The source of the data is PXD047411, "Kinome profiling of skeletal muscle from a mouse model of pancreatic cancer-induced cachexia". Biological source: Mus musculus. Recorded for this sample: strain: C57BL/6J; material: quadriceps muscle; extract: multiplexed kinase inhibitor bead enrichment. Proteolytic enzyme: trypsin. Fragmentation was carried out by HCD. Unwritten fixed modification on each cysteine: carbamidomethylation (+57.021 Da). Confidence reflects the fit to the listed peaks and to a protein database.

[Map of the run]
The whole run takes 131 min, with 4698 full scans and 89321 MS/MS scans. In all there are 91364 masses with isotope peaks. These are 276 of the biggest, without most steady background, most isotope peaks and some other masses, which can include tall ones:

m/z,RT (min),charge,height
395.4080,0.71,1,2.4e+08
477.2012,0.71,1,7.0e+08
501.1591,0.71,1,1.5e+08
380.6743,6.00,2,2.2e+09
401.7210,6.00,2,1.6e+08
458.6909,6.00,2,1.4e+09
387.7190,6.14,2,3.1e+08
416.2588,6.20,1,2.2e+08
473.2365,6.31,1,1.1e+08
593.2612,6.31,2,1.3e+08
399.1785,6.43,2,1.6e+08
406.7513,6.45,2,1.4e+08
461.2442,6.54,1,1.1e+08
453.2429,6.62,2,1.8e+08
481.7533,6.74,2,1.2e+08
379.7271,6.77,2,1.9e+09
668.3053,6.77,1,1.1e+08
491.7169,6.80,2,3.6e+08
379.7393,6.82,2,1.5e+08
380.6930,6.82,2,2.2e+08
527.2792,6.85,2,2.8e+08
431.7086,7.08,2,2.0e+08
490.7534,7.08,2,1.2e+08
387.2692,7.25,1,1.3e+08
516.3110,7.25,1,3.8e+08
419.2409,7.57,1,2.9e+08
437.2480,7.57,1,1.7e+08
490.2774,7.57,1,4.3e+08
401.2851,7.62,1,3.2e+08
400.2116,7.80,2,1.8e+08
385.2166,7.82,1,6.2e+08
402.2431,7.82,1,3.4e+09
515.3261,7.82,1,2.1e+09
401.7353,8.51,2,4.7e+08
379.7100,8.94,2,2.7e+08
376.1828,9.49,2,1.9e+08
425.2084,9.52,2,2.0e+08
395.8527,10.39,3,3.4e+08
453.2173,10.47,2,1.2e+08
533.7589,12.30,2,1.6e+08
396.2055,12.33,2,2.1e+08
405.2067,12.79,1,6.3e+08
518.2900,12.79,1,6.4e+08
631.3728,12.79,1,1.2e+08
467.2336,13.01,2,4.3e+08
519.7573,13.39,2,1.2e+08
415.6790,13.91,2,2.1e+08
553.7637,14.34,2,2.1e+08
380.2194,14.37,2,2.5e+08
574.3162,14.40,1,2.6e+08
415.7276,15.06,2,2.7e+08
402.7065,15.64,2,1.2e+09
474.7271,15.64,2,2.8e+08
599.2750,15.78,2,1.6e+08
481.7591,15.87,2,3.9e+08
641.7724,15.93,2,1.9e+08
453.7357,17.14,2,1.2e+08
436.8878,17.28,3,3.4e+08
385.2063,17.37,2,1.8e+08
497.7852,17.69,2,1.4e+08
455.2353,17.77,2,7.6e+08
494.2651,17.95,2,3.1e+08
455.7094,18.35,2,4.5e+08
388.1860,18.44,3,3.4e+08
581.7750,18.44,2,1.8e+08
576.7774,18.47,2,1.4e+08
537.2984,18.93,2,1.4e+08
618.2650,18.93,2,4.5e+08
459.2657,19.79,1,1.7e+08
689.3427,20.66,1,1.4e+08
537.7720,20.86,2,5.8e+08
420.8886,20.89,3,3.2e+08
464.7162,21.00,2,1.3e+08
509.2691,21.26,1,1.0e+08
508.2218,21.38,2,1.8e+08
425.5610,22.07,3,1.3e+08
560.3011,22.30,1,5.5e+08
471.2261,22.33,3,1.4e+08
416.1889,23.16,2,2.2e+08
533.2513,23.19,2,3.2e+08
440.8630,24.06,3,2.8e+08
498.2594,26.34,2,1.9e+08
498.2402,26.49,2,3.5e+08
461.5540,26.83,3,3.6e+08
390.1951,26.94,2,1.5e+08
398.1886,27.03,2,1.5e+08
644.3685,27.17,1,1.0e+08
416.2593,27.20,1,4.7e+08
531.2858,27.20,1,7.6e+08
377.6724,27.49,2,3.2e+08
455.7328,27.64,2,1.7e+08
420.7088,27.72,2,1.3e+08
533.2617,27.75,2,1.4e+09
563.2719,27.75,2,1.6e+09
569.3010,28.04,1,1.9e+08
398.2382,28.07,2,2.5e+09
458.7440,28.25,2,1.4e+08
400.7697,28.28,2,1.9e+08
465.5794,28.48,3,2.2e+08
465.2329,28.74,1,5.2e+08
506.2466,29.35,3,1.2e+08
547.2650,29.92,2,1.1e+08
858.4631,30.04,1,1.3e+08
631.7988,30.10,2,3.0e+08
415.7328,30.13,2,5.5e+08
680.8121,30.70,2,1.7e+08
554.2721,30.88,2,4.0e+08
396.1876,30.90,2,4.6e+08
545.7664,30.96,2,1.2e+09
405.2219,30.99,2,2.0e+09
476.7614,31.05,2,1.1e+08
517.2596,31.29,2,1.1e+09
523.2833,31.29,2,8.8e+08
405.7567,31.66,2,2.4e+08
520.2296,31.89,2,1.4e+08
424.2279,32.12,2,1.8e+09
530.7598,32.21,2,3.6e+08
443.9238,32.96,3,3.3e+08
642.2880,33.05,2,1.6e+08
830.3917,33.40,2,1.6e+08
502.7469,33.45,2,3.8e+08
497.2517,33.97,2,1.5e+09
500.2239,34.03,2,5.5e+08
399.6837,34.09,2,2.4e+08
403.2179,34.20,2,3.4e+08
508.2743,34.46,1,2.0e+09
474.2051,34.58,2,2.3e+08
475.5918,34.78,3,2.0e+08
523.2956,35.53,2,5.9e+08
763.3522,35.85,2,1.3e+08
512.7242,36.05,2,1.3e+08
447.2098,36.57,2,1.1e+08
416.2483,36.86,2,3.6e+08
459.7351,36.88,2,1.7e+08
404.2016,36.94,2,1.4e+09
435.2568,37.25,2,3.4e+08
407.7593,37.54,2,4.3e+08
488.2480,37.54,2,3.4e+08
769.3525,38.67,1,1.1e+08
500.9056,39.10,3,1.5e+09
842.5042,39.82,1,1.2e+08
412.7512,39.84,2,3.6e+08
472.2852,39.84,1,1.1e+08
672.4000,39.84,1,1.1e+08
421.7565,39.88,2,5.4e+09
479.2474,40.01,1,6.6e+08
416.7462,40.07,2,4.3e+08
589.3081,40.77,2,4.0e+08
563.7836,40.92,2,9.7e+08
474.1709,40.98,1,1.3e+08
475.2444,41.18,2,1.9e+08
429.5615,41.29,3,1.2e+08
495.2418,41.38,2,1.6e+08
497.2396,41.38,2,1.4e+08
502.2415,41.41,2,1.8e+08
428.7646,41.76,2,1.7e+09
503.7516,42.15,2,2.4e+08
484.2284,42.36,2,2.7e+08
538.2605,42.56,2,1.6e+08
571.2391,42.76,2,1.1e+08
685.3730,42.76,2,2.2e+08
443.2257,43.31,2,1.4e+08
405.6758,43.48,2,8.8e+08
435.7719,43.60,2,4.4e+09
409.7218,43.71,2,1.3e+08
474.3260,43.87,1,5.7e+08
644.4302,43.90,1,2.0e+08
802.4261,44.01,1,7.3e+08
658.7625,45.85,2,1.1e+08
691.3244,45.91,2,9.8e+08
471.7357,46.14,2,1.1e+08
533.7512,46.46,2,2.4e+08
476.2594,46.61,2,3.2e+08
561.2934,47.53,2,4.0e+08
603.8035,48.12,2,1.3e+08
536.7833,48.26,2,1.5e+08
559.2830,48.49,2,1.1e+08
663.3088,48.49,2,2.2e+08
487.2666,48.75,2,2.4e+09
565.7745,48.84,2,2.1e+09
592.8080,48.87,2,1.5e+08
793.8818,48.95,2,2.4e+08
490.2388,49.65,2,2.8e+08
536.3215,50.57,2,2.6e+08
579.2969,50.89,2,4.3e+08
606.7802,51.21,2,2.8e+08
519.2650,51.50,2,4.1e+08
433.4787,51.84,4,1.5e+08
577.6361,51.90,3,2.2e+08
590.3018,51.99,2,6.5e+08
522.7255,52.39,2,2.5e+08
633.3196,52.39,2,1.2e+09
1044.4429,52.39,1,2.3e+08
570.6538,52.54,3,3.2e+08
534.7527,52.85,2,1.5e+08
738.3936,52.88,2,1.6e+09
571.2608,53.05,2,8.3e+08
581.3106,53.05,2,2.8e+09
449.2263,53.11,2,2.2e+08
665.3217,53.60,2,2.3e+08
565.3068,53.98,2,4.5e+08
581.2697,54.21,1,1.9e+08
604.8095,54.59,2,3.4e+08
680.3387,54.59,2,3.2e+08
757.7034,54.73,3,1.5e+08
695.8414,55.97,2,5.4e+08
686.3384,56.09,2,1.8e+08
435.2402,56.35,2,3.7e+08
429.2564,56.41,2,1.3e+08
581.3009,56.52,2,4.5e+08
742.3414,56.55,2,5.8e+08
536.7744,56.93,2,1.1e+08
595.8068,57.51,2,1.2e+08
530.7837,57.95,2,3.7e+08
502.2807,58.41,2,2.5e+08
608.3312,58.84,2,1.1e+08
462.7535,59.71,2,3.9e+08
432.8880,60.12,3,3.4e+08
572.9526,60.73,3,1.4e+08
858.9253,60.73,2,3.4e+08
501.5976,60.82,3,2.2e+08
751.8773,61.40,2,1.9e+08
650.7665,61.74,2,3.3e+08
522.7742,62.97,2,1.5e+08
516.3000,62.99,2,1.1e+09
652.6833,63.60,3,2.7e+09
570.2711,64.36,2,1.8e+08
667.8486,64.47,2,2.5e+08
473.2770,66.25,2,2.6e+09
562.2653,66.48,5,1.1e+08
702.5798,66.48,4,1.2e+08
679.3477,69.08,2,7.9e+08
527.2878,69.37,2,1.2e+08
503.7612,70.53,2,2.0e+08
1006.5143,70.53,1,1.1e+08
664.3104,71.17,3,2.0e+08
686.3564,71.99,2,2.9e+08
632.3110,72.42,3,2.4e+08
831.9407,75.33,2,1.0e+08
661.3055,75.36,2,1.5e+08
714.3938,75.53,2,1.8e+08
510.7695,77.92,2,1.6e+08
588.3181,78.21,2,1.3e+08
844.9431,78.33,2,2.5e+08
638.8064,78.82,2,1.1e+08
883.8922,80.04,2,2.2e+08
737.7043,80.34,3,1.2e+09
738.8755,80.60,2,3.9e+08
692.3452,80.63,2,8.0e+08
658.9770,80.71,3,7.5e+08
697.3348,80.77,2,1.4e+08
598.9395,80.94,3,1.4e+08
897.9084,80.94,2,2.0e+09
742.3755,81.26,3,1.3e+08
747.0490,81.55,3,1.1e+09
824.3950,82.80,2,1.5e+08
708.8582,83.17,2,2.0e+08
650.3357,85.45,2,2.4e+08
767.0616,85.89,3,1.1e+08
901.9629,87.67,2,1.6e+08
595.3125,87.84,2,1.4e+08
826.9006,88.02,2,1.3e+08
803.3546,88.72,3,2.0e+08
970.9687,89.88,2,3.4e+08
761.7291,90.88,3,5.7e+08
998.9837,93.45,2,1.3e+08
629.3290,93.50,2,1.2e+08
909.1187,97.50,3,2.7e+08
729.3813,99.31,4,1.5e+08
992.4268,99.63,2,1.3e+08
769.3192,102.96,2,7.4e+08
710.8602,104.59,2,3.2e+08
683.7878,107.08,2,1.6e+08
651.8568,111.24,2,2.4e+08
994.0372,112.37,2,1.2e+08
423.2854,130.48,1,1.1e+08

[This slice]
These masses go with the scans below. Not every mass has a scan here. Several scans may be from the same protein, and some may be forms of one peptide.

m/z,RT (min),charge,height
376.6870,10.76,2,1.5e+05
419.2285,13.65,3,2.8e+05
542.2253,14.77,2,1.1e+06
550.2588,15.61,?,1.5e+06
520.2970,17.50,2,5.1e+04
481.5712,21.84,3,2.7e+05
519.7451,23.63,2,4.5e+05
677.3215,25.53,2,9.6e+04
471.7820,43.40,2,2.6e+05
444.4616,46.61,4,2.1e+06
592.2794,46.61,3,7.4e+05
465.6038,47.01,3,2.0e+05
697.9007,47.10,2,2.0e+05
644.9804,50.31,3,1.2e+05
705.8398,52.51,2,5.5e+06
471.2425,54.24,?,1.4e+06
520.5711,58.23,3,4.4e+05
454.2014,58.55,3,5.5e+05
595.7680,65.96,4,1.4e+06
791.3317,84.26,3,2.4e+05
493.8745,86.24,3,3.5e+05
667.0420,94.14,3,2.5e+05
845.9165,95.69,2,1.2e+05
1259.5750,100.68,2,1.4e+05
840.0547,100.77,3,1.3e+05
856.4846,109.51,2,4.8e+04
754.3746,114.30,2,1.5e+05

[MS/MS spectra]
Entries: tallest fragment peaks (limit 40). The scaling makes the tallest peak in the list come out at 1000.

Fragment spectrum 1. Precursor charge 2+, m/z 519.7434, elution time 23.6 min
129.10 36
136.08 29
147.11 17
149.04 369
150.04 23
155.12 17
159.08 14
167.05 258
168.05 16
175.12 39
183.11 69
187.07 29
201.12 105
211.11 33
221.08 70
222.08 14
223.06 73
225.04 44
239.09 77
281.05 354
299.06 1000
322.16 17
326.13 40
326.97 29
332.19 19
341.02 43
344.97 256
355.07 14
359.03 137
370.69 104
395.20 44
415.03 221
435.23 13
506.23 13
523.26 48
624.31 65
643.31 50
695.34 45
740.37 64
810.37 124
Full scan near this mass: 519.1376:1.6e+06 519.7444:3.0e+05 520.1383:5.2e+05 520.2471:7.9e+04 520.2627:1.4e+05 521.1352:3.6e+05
Match: EVDATQGYR (0.90)
Source protein: Glycogen [starch] synthase, muscle (Gys1, Q9Z1E4)
Peak identities: Y immonium = 136.08 | y1+ = 175.12 | a2+ = 201.12 | b2-H2O+ = 211.11 | b3-H2O+ = 326.13 | y3+ = 395.20 | y4-NH3+ = 506.23 | y4+ = 523.26 | y5+ = 624.31 | y6+ = 695.34 | y7+ = 810.37

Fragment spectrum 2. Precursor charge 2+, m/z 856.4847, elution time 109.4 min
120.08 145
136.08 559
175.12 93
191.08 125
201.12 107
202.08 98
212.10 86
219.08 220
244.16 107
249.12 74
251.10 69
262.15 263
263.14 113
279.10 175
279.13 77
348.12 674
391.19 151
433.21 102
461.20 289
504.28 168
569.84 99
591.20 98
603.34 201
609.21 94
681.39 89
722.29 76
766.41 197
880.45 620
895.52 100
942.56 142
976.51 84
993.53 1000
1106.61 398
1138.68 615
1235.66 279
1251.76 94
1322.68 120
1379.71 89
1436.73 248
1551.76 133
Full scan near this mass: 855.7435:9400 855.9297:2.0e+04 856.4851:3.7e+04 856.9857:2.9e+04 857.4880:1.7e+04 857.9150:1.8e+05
Match: SMEILPVGTLNVTLPK (0.90)
Source protein: Oxysterol-binding protein-related protein 6 (Osbpl6, Q8BXR9)
Peak identities: a2+ = 191.08 | b2+ = 219.08 | y2+ = 244.16 | b3+ = 348.12 | a4+ = 433.21 | b4+ = 461.20 | y11++ = 569.84 | y9+ = 942.56 | y11+ = 1138.68 | y12+ = 1251.76

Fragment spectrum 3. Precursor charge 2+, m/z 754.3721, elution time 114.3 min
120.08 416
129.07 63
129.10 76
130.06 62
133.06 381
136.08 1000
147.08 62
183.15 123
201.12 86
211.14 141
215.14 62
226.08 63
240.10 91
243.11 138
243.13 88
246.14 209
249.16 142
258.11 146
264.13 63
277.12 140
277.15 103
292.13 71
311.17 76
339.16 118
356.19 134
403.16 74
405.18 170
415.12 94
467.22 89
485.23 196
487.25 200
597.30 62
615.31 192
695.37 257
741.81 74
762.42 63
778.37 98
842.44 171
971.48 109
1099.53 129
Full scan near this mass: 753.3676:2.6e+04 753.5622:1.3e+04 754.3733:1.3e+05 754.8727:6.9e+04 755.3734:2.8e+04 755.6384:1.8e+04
Match: QNLEPLFEQYIN (0.99)
Source protein: Keratin, type II cytoskeletal 5 (KRT5, P13647, Homo sapiens) (or a close relative), a common contaminant
Peak identities: F immonium = 120.08 | y1+ = 133.06 | Y immonium = 136.08 | internal PL-CO = 183.15 | internal PL = 211.14 | internal LE-CO = 215.14 | b2-NH3+ = 226.08 | internal EQ-H2O = 240.10 | b2+ = 243.11 | internal LE = 243.13 | y2+ = 246.14 | internal YI-CO = 249.16 | internal EQ = 258.11 | internal QY-CO = 264.13 | internal FE = 277.12 | internal YI = 277.15 | internal QY = 292.13 | b3-NH3+ = 339.16 | b3+ = 356.19 | internal FEQ = 405.18 | b4-H2O+ = 467.22 | b4+ = 485.23 | internal EPLF = 487.25 | internal PLFEQ = 615.31 | b6+ = 695.37 | internal PLFEQY = 778.37 | b7+ = 842.44 | b8+ = 971.48 | b9+ = 1099.53

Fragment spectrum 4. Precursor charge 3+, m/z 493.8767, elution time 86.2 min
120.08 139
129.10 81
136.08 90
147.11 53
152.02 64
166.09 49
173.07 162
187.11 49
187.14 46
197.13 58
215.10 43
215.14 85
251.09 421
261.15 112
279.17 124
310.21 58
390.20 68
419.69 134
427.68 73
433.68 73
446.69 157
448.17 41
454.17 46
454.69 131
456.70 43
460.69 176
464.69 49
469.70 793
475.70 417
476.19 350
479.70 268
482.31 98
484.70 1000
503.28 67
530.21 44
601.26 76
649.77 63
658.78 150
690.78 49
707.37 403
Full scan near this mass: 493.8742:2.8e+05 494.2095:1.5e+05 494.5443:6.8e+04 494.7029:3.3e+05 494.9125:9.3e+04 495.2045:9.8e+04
Match: no peptide assigned

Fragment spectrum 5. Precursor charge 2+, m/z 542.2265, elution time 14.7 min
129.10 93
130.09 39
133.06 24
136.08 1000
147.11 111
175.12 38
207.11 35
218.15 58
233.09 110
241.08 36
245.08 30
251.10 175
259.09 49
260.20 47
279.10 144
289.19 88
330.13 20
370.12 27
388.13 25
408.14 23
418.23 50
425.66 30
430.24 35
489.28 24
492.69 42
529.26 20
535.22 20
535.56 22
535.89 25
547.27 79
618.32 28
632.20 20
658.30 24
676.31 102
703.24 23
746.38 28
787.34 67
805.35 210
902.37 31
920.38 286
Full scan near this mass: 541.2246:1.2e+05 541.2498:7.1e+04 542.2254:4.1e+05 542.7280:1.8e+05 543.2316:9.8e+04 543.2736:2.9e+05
Match: YDEEEEAAK (0.99)
Source protein: Glycogen [starch] synthase, muscle (Gys1, Q9Z1E4)
Peak identities: y1-H2O+ = 129.10 | y1-NH3+ = 130.09 | Y immonium = 136.08 | y1+ = 147.11 | y2+ = 218.15 | internal EE-H2O = 241.08 | internal DE = 245.08 | a2+ = 251.10 | internal EE = 259.09 | b2+ = 279.10 | y3+ = 289.19 | internal EEA = 330.13 | internal EEE-H2O = 370.12 | internal EEE = 388.13 | b3+ = 408.14 | y4+ = 418.23 | y5-H2O+ = 529.26 | y5+ = 547.27 | y6-H2O+ = 658.30 | y6+ = 676.31 | y7-H2O+ = 787.34 | y7+ = 805.35 | y8-H2O+ = 902.37 | y8+ = 920.38

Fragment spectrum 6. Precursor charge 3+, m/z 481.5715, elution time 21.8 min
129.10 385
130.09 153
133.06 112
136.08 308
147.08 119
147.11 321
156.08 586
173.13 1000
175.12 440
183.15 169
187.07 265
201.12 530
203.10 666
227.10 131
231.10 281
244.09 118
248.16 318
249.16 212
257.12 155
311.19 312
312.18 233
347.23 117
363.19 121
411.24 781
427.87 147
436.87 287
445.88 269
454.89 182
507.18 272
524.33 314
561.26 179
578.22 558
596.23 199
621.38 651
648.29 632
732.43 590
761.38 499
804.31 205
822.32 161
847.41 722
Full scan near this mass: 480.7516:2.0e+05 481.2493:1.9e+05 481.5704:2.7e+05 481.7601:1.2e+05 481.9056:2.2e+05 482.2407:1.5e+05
Match: EEEHAPEPIVHR (0.99)
Source protein: Cardiomyopathy-associated protein 5 (Cmya5, Q70KF4)
Peak identities: y1+ = 175.12 | a2+ = 231.10 | y5++ = 311.19 | y2+ = 312.18 | y3+ = 411.24 | b4-H2O+ = 507.18 | y4+ = 524.33 | b5-H2O+ = 578.22 | b5+ = 596.23 | y5+ = 621.38 | b7-H2O+ = 804.31 | b7+ = 822.32

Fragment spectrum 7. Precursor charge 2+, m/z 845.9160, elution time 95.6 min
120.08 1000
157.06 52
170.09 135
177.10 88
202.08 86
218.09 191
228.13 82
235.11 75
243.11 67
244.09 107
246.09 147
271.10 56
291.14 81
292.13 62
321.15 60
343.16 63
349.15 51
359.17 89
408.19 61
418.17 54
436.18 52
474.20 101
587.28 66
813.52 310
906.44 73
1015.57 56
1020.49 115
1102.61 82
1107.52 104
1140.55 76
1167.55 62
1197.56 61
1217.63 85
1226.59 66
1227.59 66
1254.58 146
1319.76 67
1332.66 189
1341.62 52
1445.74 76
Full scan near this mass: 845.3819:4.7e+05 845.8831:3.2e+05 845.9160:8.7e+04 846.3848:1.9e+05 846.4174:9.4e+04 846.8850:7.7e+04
Match: NMLDDSSDPILTTIR (0.90)
Source protein: Glycogen [starch] synthase, muscle (Gys1, Q9Z1E4)
Peak identities: a2+ = 218.09 | b2+ = 246.09 | b3+ = 359.17 | b4+ = 474.20 | y7+ = 813.52 | y9+ = 1015.57 | y10+ = 1102.61 | y11+ = 1217.63 | y12+ = 1332.66 | y13+ = 1445.74

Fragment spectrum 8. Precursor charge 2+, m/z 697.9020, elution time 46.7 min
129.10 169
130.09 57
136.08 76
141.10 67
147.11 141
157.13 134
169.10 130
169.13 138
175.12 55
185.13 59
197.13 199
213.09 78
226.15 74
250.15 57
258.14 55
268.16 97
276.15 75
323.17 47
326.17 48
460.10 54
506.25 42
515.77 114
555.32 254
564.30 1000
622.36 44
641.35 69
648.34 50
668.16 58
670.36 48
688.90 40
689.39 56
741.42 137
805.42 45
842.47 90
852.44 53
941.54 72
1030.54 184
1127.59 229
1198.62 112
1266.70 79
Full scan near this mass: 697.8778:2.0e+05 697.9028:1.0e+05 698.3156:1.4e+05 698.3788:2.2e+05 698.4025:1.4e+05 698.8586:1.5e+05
Match: KPDIVTPNGLNVK (0.99)
Source protein: Glycogen [starch] synthase, muscle (Gys1, Q9Z1E4)
Peak identities: y1-H2O+ = 129.10 | y1-NH3+ = 130.09 | y1+ = 147.11 | b2+ = 226.15 | b3-H2O+ = 323.17 | precursor-H2O++ = 688.90 | precursor-NH3++ = 689.39 | y7+ = 741.42 | y8+ = 842.47 | y9+ = 941.54 | y12+ = 1266.70
Another precursor seems to contribute: VPAPPQTVVTEEK/2 at m/z 697.88, with b2+ = 197.13 | b3+ = 268.16 | y2+ = 276.15 | y4+ = 506.25 | y7+ = 805.42 | y9+ = 1030.54 | y10+ = 1127.59 | y11+ = 1198.62

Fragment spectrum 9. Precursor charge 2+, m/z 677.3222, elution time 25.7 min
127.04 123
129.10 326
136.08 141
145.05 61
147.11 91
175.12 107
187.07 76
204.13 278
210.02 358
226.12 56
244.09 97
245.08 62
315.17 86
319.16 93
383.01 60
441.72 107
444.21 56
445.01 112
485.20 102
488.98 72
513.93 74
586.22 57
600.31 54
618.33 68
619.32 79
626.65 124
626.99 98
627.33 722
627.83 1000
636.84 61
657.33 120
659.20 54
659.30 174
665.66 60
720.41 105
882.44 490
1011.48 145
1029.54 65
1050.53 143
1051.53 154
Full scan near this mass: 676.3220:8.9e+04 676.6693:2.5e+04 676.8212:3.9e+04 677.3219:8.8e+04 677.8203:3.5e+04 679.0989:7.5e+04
Match: GEGVEPQGPEAQR (0.99)
Source protein: Periaxin (Prx, O55103)
Peak identities: y1+ = 175.12 | b2+ = 187.07 | b3+ = 244.09 | y8++ = 441.72 | y5+ = 600.31 | y6+ = 657.33 | y8+ = 882.44 | y9+ = 1011.48

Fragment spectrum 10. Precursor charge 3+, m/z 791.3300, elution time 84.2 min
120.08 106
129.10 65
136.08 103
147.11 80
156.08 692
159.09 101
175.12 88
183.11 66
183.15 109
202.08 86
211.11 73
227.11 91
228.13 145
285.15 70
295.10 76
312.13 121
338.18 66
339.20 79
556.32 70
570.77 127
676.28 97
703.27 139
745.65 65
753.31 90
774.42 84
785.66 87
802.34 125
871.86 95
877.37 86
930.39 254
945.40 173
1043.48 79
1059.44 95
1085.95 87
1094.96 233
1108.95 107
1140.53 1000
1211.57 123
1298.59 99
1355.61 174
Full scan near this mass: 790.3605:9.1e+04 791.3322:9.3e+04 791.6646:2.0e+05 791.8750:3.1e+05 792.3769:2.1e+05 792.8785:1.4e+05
Match: no confident match

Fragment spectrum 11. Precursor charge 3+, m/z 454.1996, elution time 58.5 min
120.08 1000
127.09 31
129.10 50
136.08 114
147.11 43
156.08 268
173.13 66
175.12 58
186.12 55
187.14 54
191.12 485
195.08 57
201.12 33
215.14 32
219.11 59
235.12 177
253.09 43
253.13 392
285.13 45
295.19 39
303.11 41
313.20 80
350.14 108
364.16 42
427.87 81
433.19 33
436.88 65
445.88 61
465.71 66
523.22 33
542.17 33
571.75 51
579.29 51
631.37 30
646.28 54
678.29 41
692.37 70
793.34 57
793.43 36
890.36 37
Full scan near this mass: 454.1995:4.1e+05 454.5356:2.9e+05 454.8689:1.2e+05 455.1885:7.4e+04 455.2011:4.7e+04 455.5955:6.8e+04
Match: AFPDHFTYEPH (0.99)
Source protein: Glycogen [starch] synthase, muscle (Gys1, Q9Z1E4)
Peak identities: F immonium = 120.08 | Y immonium = 136.08 | y1+ = 156.08 | a2+ = 191.12 | b2+ = 219.11 | y2-H2O+ = 235.12 | internal DH = 253.09 | y2+ = 253.13 | internal HF = 285.13 | internal PDH = 350.14 | y3-H2O+ = 364.16 | y7++ = 465.71 | y8++ = 523.22 | y9++ = 571.75 | y5+ = 646.28 | y6+ = 793.34

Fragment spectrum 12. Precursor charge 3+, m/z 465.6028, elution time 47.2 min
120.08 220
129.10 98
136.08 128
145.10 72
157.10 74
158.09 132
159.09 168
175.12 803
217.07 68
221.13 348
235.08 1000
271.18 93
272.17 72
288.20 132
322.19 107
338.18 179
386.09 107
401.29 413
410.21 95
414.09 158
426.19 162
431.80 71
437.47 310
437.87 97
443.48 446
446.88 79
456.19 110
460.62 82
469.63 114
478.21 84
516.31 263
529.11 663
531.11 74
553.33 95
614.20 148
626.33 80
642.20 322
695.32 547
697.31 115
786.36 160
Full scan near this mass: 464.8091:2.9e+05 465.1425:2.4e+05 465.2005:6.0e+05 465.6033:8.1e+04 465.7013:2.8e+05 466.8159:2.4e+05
Match: KPDIVTPNGLNVK (0.60)
Source protein: Glycogen [starch] synthase, muscle (Gys1, Q9Z1E4), if the peptide is right
Peak identities: y1-H2O+ = 129.10 | b5+ = 553.33

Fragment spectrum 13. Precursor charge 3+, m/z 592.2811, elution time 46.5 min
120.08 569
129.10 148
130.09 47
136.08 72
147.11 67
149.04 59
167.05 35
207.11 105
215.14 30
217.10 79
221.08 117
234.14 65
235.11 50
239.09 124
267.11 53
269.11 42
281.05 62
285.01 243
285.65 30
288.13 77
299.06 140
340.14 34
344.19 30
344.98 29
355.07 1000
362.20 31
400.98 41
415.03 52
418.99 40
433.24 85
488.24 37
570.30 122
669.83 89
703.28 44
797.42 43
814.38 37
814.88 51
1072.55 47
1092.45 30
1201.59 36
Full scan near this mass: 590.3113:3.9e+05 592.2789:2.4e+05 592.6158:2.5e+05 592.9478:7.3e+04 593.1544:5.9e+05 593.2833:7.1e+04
Match: FSAMHEFQNLHAQSK (0.99)
Source protein: Glycogen [starch] synthase, muscle (Gys1, Q9Z1E4)
Peak identities: F immonium = 120.08 | y1-H2O+ = 129.10 | y1-NH3+ = 130.09 | y1+ = 147.11 | a2+ = 207.11 | b2-H2O+ = 217.10 | y2+ = 234.14 | b2+ = 235.11 | internal HE = 267.11 | internal MH = 269.11 | y5++ = 285.65 | b3-H2O+ = 288.13 | internal AMH = 340.14 | y3-H2O+ = 344.19 | y3+ = 362.20 | y4+ = 433.24 | y5+ = 570.30 | y11++ = 669.83 | b6+ = 703.28 | y7+ = 797.42 | y14++ = 814.38 | y14++ M+1 = 814.88 | y9+ = 1072.55 | b9+ = 1092.45 | y10+ = 1201.59

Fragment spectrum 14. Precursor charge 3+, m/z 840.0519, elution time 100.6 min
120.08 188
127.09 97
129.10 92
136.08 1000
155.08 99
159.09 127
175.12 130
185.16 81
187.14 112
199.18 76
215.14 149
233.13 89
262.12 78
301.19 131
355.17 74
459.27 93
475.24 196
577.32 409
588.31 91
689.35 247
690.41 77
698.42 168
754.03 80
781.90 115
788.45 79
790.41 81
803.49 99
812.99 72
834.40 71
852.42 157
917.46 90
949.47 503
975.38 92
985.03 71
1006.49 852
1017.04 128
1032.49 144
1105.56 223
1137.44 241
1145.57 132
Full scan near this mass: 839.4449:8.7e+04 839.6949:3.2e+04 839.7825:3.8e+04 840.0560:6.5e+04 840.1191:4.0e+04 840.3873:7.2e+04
Match: VTGDEWGDNYYLVGPYTEQGVR (0.90)
Source protein: Glycogen [starch] synthase, muscle (Gys1, Q9Z1E4)
Peak identities: internal GP-CO = 127.09 | Y immonium = 136.08 | internal GP = 155.08 | W immonium = 159.09 | y1+ = 175.12 | y4+ = 459.27 | y8++ = 475.24 | y5+ = 588.31 | y6+ = 689.35 | y7-H2O+ = 834.40 | y7+ = 852.42 | y8+ = 949.47 | y9+ = 1006.49 | y10+ = 1105.56 | b10+ = 1137.44

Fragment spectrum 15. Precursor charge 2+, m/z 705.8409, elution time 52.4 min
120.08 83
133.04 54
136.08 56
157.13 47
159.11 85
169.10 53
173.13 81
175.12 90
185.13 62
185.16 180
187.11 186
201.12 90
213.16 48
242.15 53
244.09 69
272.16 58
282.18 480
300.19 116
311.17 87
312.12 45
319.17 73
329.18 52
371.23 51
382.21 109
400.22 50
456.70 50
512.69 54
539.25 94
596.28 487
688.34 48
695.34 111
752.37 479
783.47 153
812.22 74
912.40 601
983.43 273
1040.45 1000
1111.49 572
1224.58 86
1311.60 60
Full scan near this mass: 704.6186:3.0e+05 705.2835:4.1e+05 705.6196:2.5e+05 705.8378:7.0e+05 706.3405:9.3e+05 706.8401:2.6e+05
Match: VSLAGACGVGGYGSR (0.99)
Source protein: Keratin, type II cytoskeletal 5 (KRT5, P13647, Homo sapiens) (or a close relative), a common contaminant
Peak identities: C(cam) immonium = 133.04 | Y immonium = 136.08 | internal LA-CO = 157.13 | a2+ = 159.11 | b2-H2O+ = 169.10 | internal SL-CO = 173.13 | y1+ = 175.12 | internal LA = 185.13 | b2+ = 187.11 | internal SL = 201.12 | internal LAG = 242.15 | internal SLA = 272.16 | b3-H2O+ = 282.18 | b3+ = 300.19 | y3+ = 319.17 | internal SLAG = 329.18 | b4+ = 371.23 | y9++ = 456.70 | y5+ = 539.25 | y6+ = 596.28 | y7+ = 695.34 | y8+ = 752.37 | y9+ = 912.40 | y10+ = 983.43 | y11+ = 1040.45 | y12+ = 1111.49 | y13+ = 1224.58 | y14+ = 1311.60

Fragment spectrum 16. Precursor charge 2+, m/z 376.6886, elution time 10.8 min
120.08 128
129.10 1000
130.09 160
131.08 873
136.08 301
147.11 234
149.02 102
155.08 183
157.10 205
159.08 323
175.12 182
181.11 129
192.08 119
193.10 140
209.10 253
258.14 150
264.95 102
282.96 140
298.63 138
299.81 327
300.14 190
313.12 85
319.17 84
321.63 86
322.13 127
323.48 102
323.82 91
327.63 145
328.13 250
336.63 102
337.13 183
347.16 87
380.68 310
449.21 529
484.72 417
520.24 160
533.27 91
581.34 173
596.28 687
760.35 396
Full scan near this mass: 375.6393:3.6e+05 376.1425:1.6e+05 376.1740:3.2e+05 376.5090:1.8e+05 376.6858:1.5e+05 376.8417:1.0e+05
Match: unassigned

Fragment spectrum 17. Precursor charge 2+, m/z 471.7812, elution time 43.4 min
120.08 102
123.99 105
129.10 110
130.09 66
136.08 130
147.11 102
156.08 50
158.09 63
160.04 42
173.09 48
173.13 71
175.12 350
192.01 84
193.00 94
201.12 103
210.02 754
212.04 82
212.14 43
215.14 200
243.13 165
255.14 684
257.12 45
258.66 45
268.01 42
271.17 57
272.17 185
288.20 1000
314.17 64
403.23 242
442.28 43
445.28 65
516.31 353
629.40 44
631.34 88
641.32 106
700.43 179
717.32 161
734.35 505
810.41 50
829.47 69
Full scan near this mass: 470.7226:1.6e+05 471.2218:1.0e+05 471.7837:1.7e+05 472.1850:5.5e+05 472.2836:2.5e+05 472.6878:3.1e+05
Match: LEAIAGQLK (0.99)
Source protein: Periaxin (Prx, O55103)
Peak identities: y1-H2O+ = 129.10 | y1-NH3+ = 130.09 | y1+ = 147.11 | a2+ = 215.14 | b2+ = 243.13 | y5++ = 258.66 | b3+ = 314.17 | y4+ = 445.28 | y5+ = 516.31 | y6+ = 629.40 | y7+ = 700.43 | y8+ = 829.47

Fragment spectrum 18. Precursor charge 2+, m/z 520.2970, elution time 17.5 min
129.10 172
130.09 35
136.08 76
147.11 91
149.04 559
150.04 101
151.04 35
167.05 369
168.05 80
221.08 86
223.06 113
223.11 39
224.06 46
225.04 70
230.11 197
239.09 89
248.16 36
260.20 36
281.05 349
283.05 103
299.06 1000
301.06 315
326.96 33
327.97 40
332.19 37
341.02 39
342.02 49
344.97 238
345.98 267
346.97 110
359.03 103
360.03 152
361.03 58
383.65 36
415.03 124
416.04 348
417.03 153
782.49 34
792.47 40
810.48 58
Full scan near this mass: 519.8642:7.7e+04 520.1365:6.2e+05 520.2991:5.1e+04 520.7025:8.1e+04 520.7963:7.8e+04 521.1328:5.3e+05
Match: no reliable match

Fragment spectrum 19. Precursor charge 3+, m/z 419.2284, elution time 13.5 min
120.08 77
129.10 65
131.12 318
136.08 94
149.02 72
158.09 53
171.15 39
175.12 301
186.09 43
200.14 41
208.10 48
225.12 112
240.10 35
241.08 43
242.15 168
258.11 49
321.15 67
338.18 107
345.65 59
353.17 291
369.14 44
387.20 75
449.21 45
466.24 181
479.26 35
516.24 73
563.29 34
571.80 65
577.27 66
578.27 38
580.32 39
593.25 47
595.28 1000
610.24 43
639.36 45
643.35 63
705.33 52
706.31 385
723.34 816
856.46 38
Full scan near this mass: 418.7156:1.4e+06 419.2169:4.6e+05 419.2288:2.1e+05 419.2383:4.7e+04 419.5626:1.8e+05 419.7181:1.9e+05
Match: IGQTNVQKPDR (0.90)
Source protein: Oxysterol-binding protein-related protein 6 (Osbpl6, Q8BXR9)
Peak identities: y1-NH3+ = 158.09 | y1+ = 175.12 | y3+ = 387.20 | y8++ = 479.26 | y10-NH3++ = 563.29 | y10++ = 571.80 | y5+ = 643.35 | y7+ = 856.46

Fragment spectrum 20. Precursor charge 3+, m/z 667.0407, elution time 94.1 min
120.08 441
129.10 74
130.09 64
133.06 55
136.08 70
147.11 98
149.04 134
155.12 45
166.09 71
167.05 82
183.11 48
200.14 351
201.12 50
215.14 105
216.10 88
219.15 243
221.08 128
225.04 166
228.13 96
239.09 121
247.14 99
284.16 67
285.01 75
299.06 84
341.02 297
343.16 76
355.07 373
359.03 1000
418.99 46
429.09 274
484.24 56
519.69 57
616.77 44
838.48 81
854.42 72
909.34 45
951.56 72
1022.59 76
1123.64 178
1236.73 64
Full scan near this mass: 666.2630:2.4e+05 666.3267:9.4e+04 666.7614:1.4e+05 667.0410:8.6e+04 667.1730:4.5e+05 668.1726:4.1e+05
Match: VFTTVSQITAIEAQHLLK (0.90)
Source protein: Glycogen [starch] synthase, muscle (Gys1, Q9Z1E4)
Peak identities: F immonium = 120.08 | y1-H2O+ = 129.10 | y1-NH3+ = 130.09 | y1+ = 147.11 | a2+ = 219.15 | b2+ = 247.14 | y7+ = 838.48 | y8+ = 951.56 | y9+ = 1022.59 | y10+ = 1123.64 | y11+ = 1236.73

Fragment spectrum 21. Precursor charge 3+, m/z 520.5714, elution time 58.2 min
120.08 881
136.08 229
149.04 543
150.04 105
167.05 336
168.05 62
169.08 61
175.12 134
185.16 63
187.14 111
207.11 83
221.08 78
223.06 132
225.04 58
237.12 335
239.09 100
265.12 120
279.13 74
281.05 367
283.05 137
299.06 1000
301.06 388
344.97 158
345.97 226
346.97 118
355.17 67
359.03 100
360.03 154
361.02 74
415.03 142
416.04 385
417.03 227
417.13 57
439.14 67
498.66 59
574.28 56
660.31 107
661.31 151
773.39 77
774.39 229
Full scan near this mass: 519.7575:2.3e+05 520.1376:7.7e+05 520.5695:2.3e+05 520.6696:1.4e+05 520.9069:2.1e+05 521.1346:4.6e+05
Match: FSAMHEFQNLHAQ (0.30)
Source protein: Glycogen [starch] synthase, muscle (Gys1, Q9Z1E4), if the peptide is right
Peak identities: F immonium = 120.08 | a2+ = 207.11 | y3+ = 355.17

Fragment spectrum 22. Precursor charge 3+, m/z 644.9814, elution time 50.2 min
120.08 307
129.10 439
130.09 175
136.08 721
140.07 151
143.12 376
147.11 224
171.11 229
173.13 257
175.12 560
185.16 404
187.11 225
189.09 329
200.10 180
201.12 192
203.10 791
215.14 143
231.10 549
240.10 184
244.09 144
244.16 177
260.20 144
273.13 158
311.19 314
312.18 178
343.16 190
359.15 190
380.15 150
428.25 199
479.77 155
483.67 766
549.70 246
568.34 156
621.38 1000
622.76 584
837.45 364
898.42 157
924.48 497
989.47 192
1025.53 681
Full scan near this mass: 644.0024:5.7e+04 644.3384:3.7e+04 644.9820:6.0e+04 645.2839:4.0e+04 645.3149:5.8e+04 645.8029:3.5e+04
Match: TEQASEYVTSSEPIVHR (0.99)
Source protein: Cardiomyopathy-associated protein 5 (Cmya5, Q70KF4)
Peak identities: Y immonium = 136.08 | internal VT-CO = 173.13 | y1+ = 175.12 | internal TS = 189.09 | internal QA = 200.10 | internal VT = 201.12 | a2+ = 203.10 | b2+ = 231.10 | y5++ = 311.19 | y2+ = 312.18 | b3+ = 359.15 | internal SEY = 380.15 | y5+ = 621.38 | y7+ = 837.45 | y8+ = 924.48 | y9+ = 1025.53

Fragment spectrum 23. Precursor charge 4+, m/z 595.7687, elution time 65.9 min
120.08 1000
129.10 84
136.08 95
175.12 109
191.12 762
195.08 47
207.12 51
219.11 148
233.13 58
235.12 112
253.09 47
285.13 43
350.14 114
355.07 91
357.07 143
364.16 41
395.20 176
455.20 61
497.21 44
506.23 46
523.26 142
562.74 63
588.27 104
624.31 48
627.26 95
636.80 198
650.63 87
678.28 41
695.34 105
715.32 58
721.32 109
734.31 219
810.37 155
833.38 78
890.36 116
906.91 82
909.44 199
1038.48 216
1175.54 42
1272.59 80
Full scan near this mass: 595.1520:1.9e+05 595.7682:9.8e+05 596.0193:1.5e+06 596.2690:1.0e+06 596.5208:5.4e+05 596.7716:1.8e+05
Against scan 11, this peptide measures about 1019.47 Da heavier. Recurring here: scan 11's b2+. Shifted by that mass: scan 11's y1+ to 1175.54 (y10+ here), y2+ to 1272.59 (y11+ here).
Match: AFPDHFTYEPHEVDATQGYR (0.99)
Source protein: Glycogen [starch] synthase, muscle (Gys1, Q9Z1E4)
Peak identities: F immonium = 120.08 | Y immonium = 136.08 | y1+ = 175.12 | a2+ = 191.12 | internal PH-CO = 207.12 | b2+ = 219.11 | internal PH = 235.12 | internal DH = 253.09 | internal HF = 285.13 | internal PDH = 350.14 | internal EPH = 364.16 | y3+ = 395.20 | internal FPDH = 497.21 | y4-NH3+ = 506.23 | y4+ = 523.26 | y10++ = 588.27 | y5+ = 624.31 | y11++ = 636.80 | y16+++ = 650.63 | y6+ = 695.34 | b6+ = 715.32 | y18+++ = 721.32 | y7+ = 810.37 | y14++ = 833.38 | y15++ = 906.91 | y8+ = 909.44 | y9+ = 1038.48 | y10+ = 1175.54 | y11+ = 1272.59

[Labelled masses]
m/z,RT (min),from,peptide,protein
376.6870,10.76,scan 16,unlabelled,-
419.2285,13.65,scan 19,IGQTNVQKPDR,Osbpl6
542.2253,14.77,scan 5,YDEEEEAAK,Gys1
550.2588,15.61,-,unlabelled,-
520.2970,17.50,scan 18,unlabelled,-
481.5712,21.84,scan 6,EEEHAPEPIVHR,Cmya5
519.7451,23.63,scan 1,EVDATQGYR,Gys1
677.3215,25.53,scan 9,GEGVEPQGPEAQR,Prx
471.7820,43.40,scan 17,LEAIAGQLK,Prx
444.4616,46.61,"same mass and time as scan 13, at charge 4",FSAMHEFQNLHAQSK,Gys1
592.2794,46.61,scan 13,FSAMHEFQNLHAQSK,Gys1
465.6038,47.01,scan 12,KPDIVTPNGLNVK (uncertain),"Gys1, if the peptide is right"
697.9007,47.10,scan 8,KPDIVTPNGLNVK,Gys1
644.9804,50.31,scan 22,TEQASEYVTSSEPIVHR,Cmya5
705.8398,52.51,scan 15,VSLAGACGVGGYGSR,"KRT5 of Homo sapiens (or a close relative), a contaminant"
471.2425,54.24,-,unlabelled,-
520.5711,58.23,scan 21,FSAMHEFQNLHAQ (only a guess),"Gys1, if the peptide is right"
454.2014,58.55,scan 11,AFPDHFTYEPH,Gys1
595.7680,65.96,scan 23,AFPDHFTYEPHEVDATQGYR,Gys1
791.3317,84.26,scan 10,unlabelled,-
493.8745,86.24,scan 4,unlabelled,-
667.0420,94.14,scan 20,VFTTVSQITAIEAQHLLK,Gys1
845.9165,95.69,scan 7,NMLDDSSDPILTTIR,Gys1
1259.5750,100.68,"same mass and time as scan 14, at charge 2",VTGDEWGDNYYLVGPYTEQGVR,Gys1
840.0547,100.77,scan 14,VTGDEWGDNYYLVGPYTEQGVR,Gys1
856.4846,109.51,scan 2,SMEILPVGTLNVTLPK,Osbpl6
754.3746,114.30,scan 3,QNLEPLFEQYIN,"KRT5 of Homo sapiens (or a close relative), a contaminant"

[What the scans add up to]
- Scans 1, 5, 7, 8, 11, 13, 14, 20 and 23: 9 peptides of Glycogen [starch] synthase, muscle (Gys1, Q9Z1E4). These scans cover residues 53-74, 254-271, 273-285, 287-301, 447-461, 616-635 and 675-683 of its 738 residues. Scans 12 and 21 may belong here too.
- Scans 2 and 19: 2 peptides of Oxysterol-binding protein-related protein 6 (Osbpl6, Q8BXR9). These scans cover residues 78-88 and 729-744 of its 959 residues.
- Scans 3 and 15: 2 peptides of Keratin, type II cytoskeletal 5 (KRT5, P13647, Homo sapiens), a common contaminant. These scans cover residues 49-63 and 213-224 of its 590 residues.
- Scans 6 and 22: 2 peptides of Cardiomyopathy-associated protein 5 (Cmya5, Q70KF4). These scans cover residues 466-494 of its 3739 residues.
- Scans 9 and 17: 2 peptides of Periaxin (Prx, O55103). These scans cover residues 1033-1041 and 1192-1204 of its 1391 residues.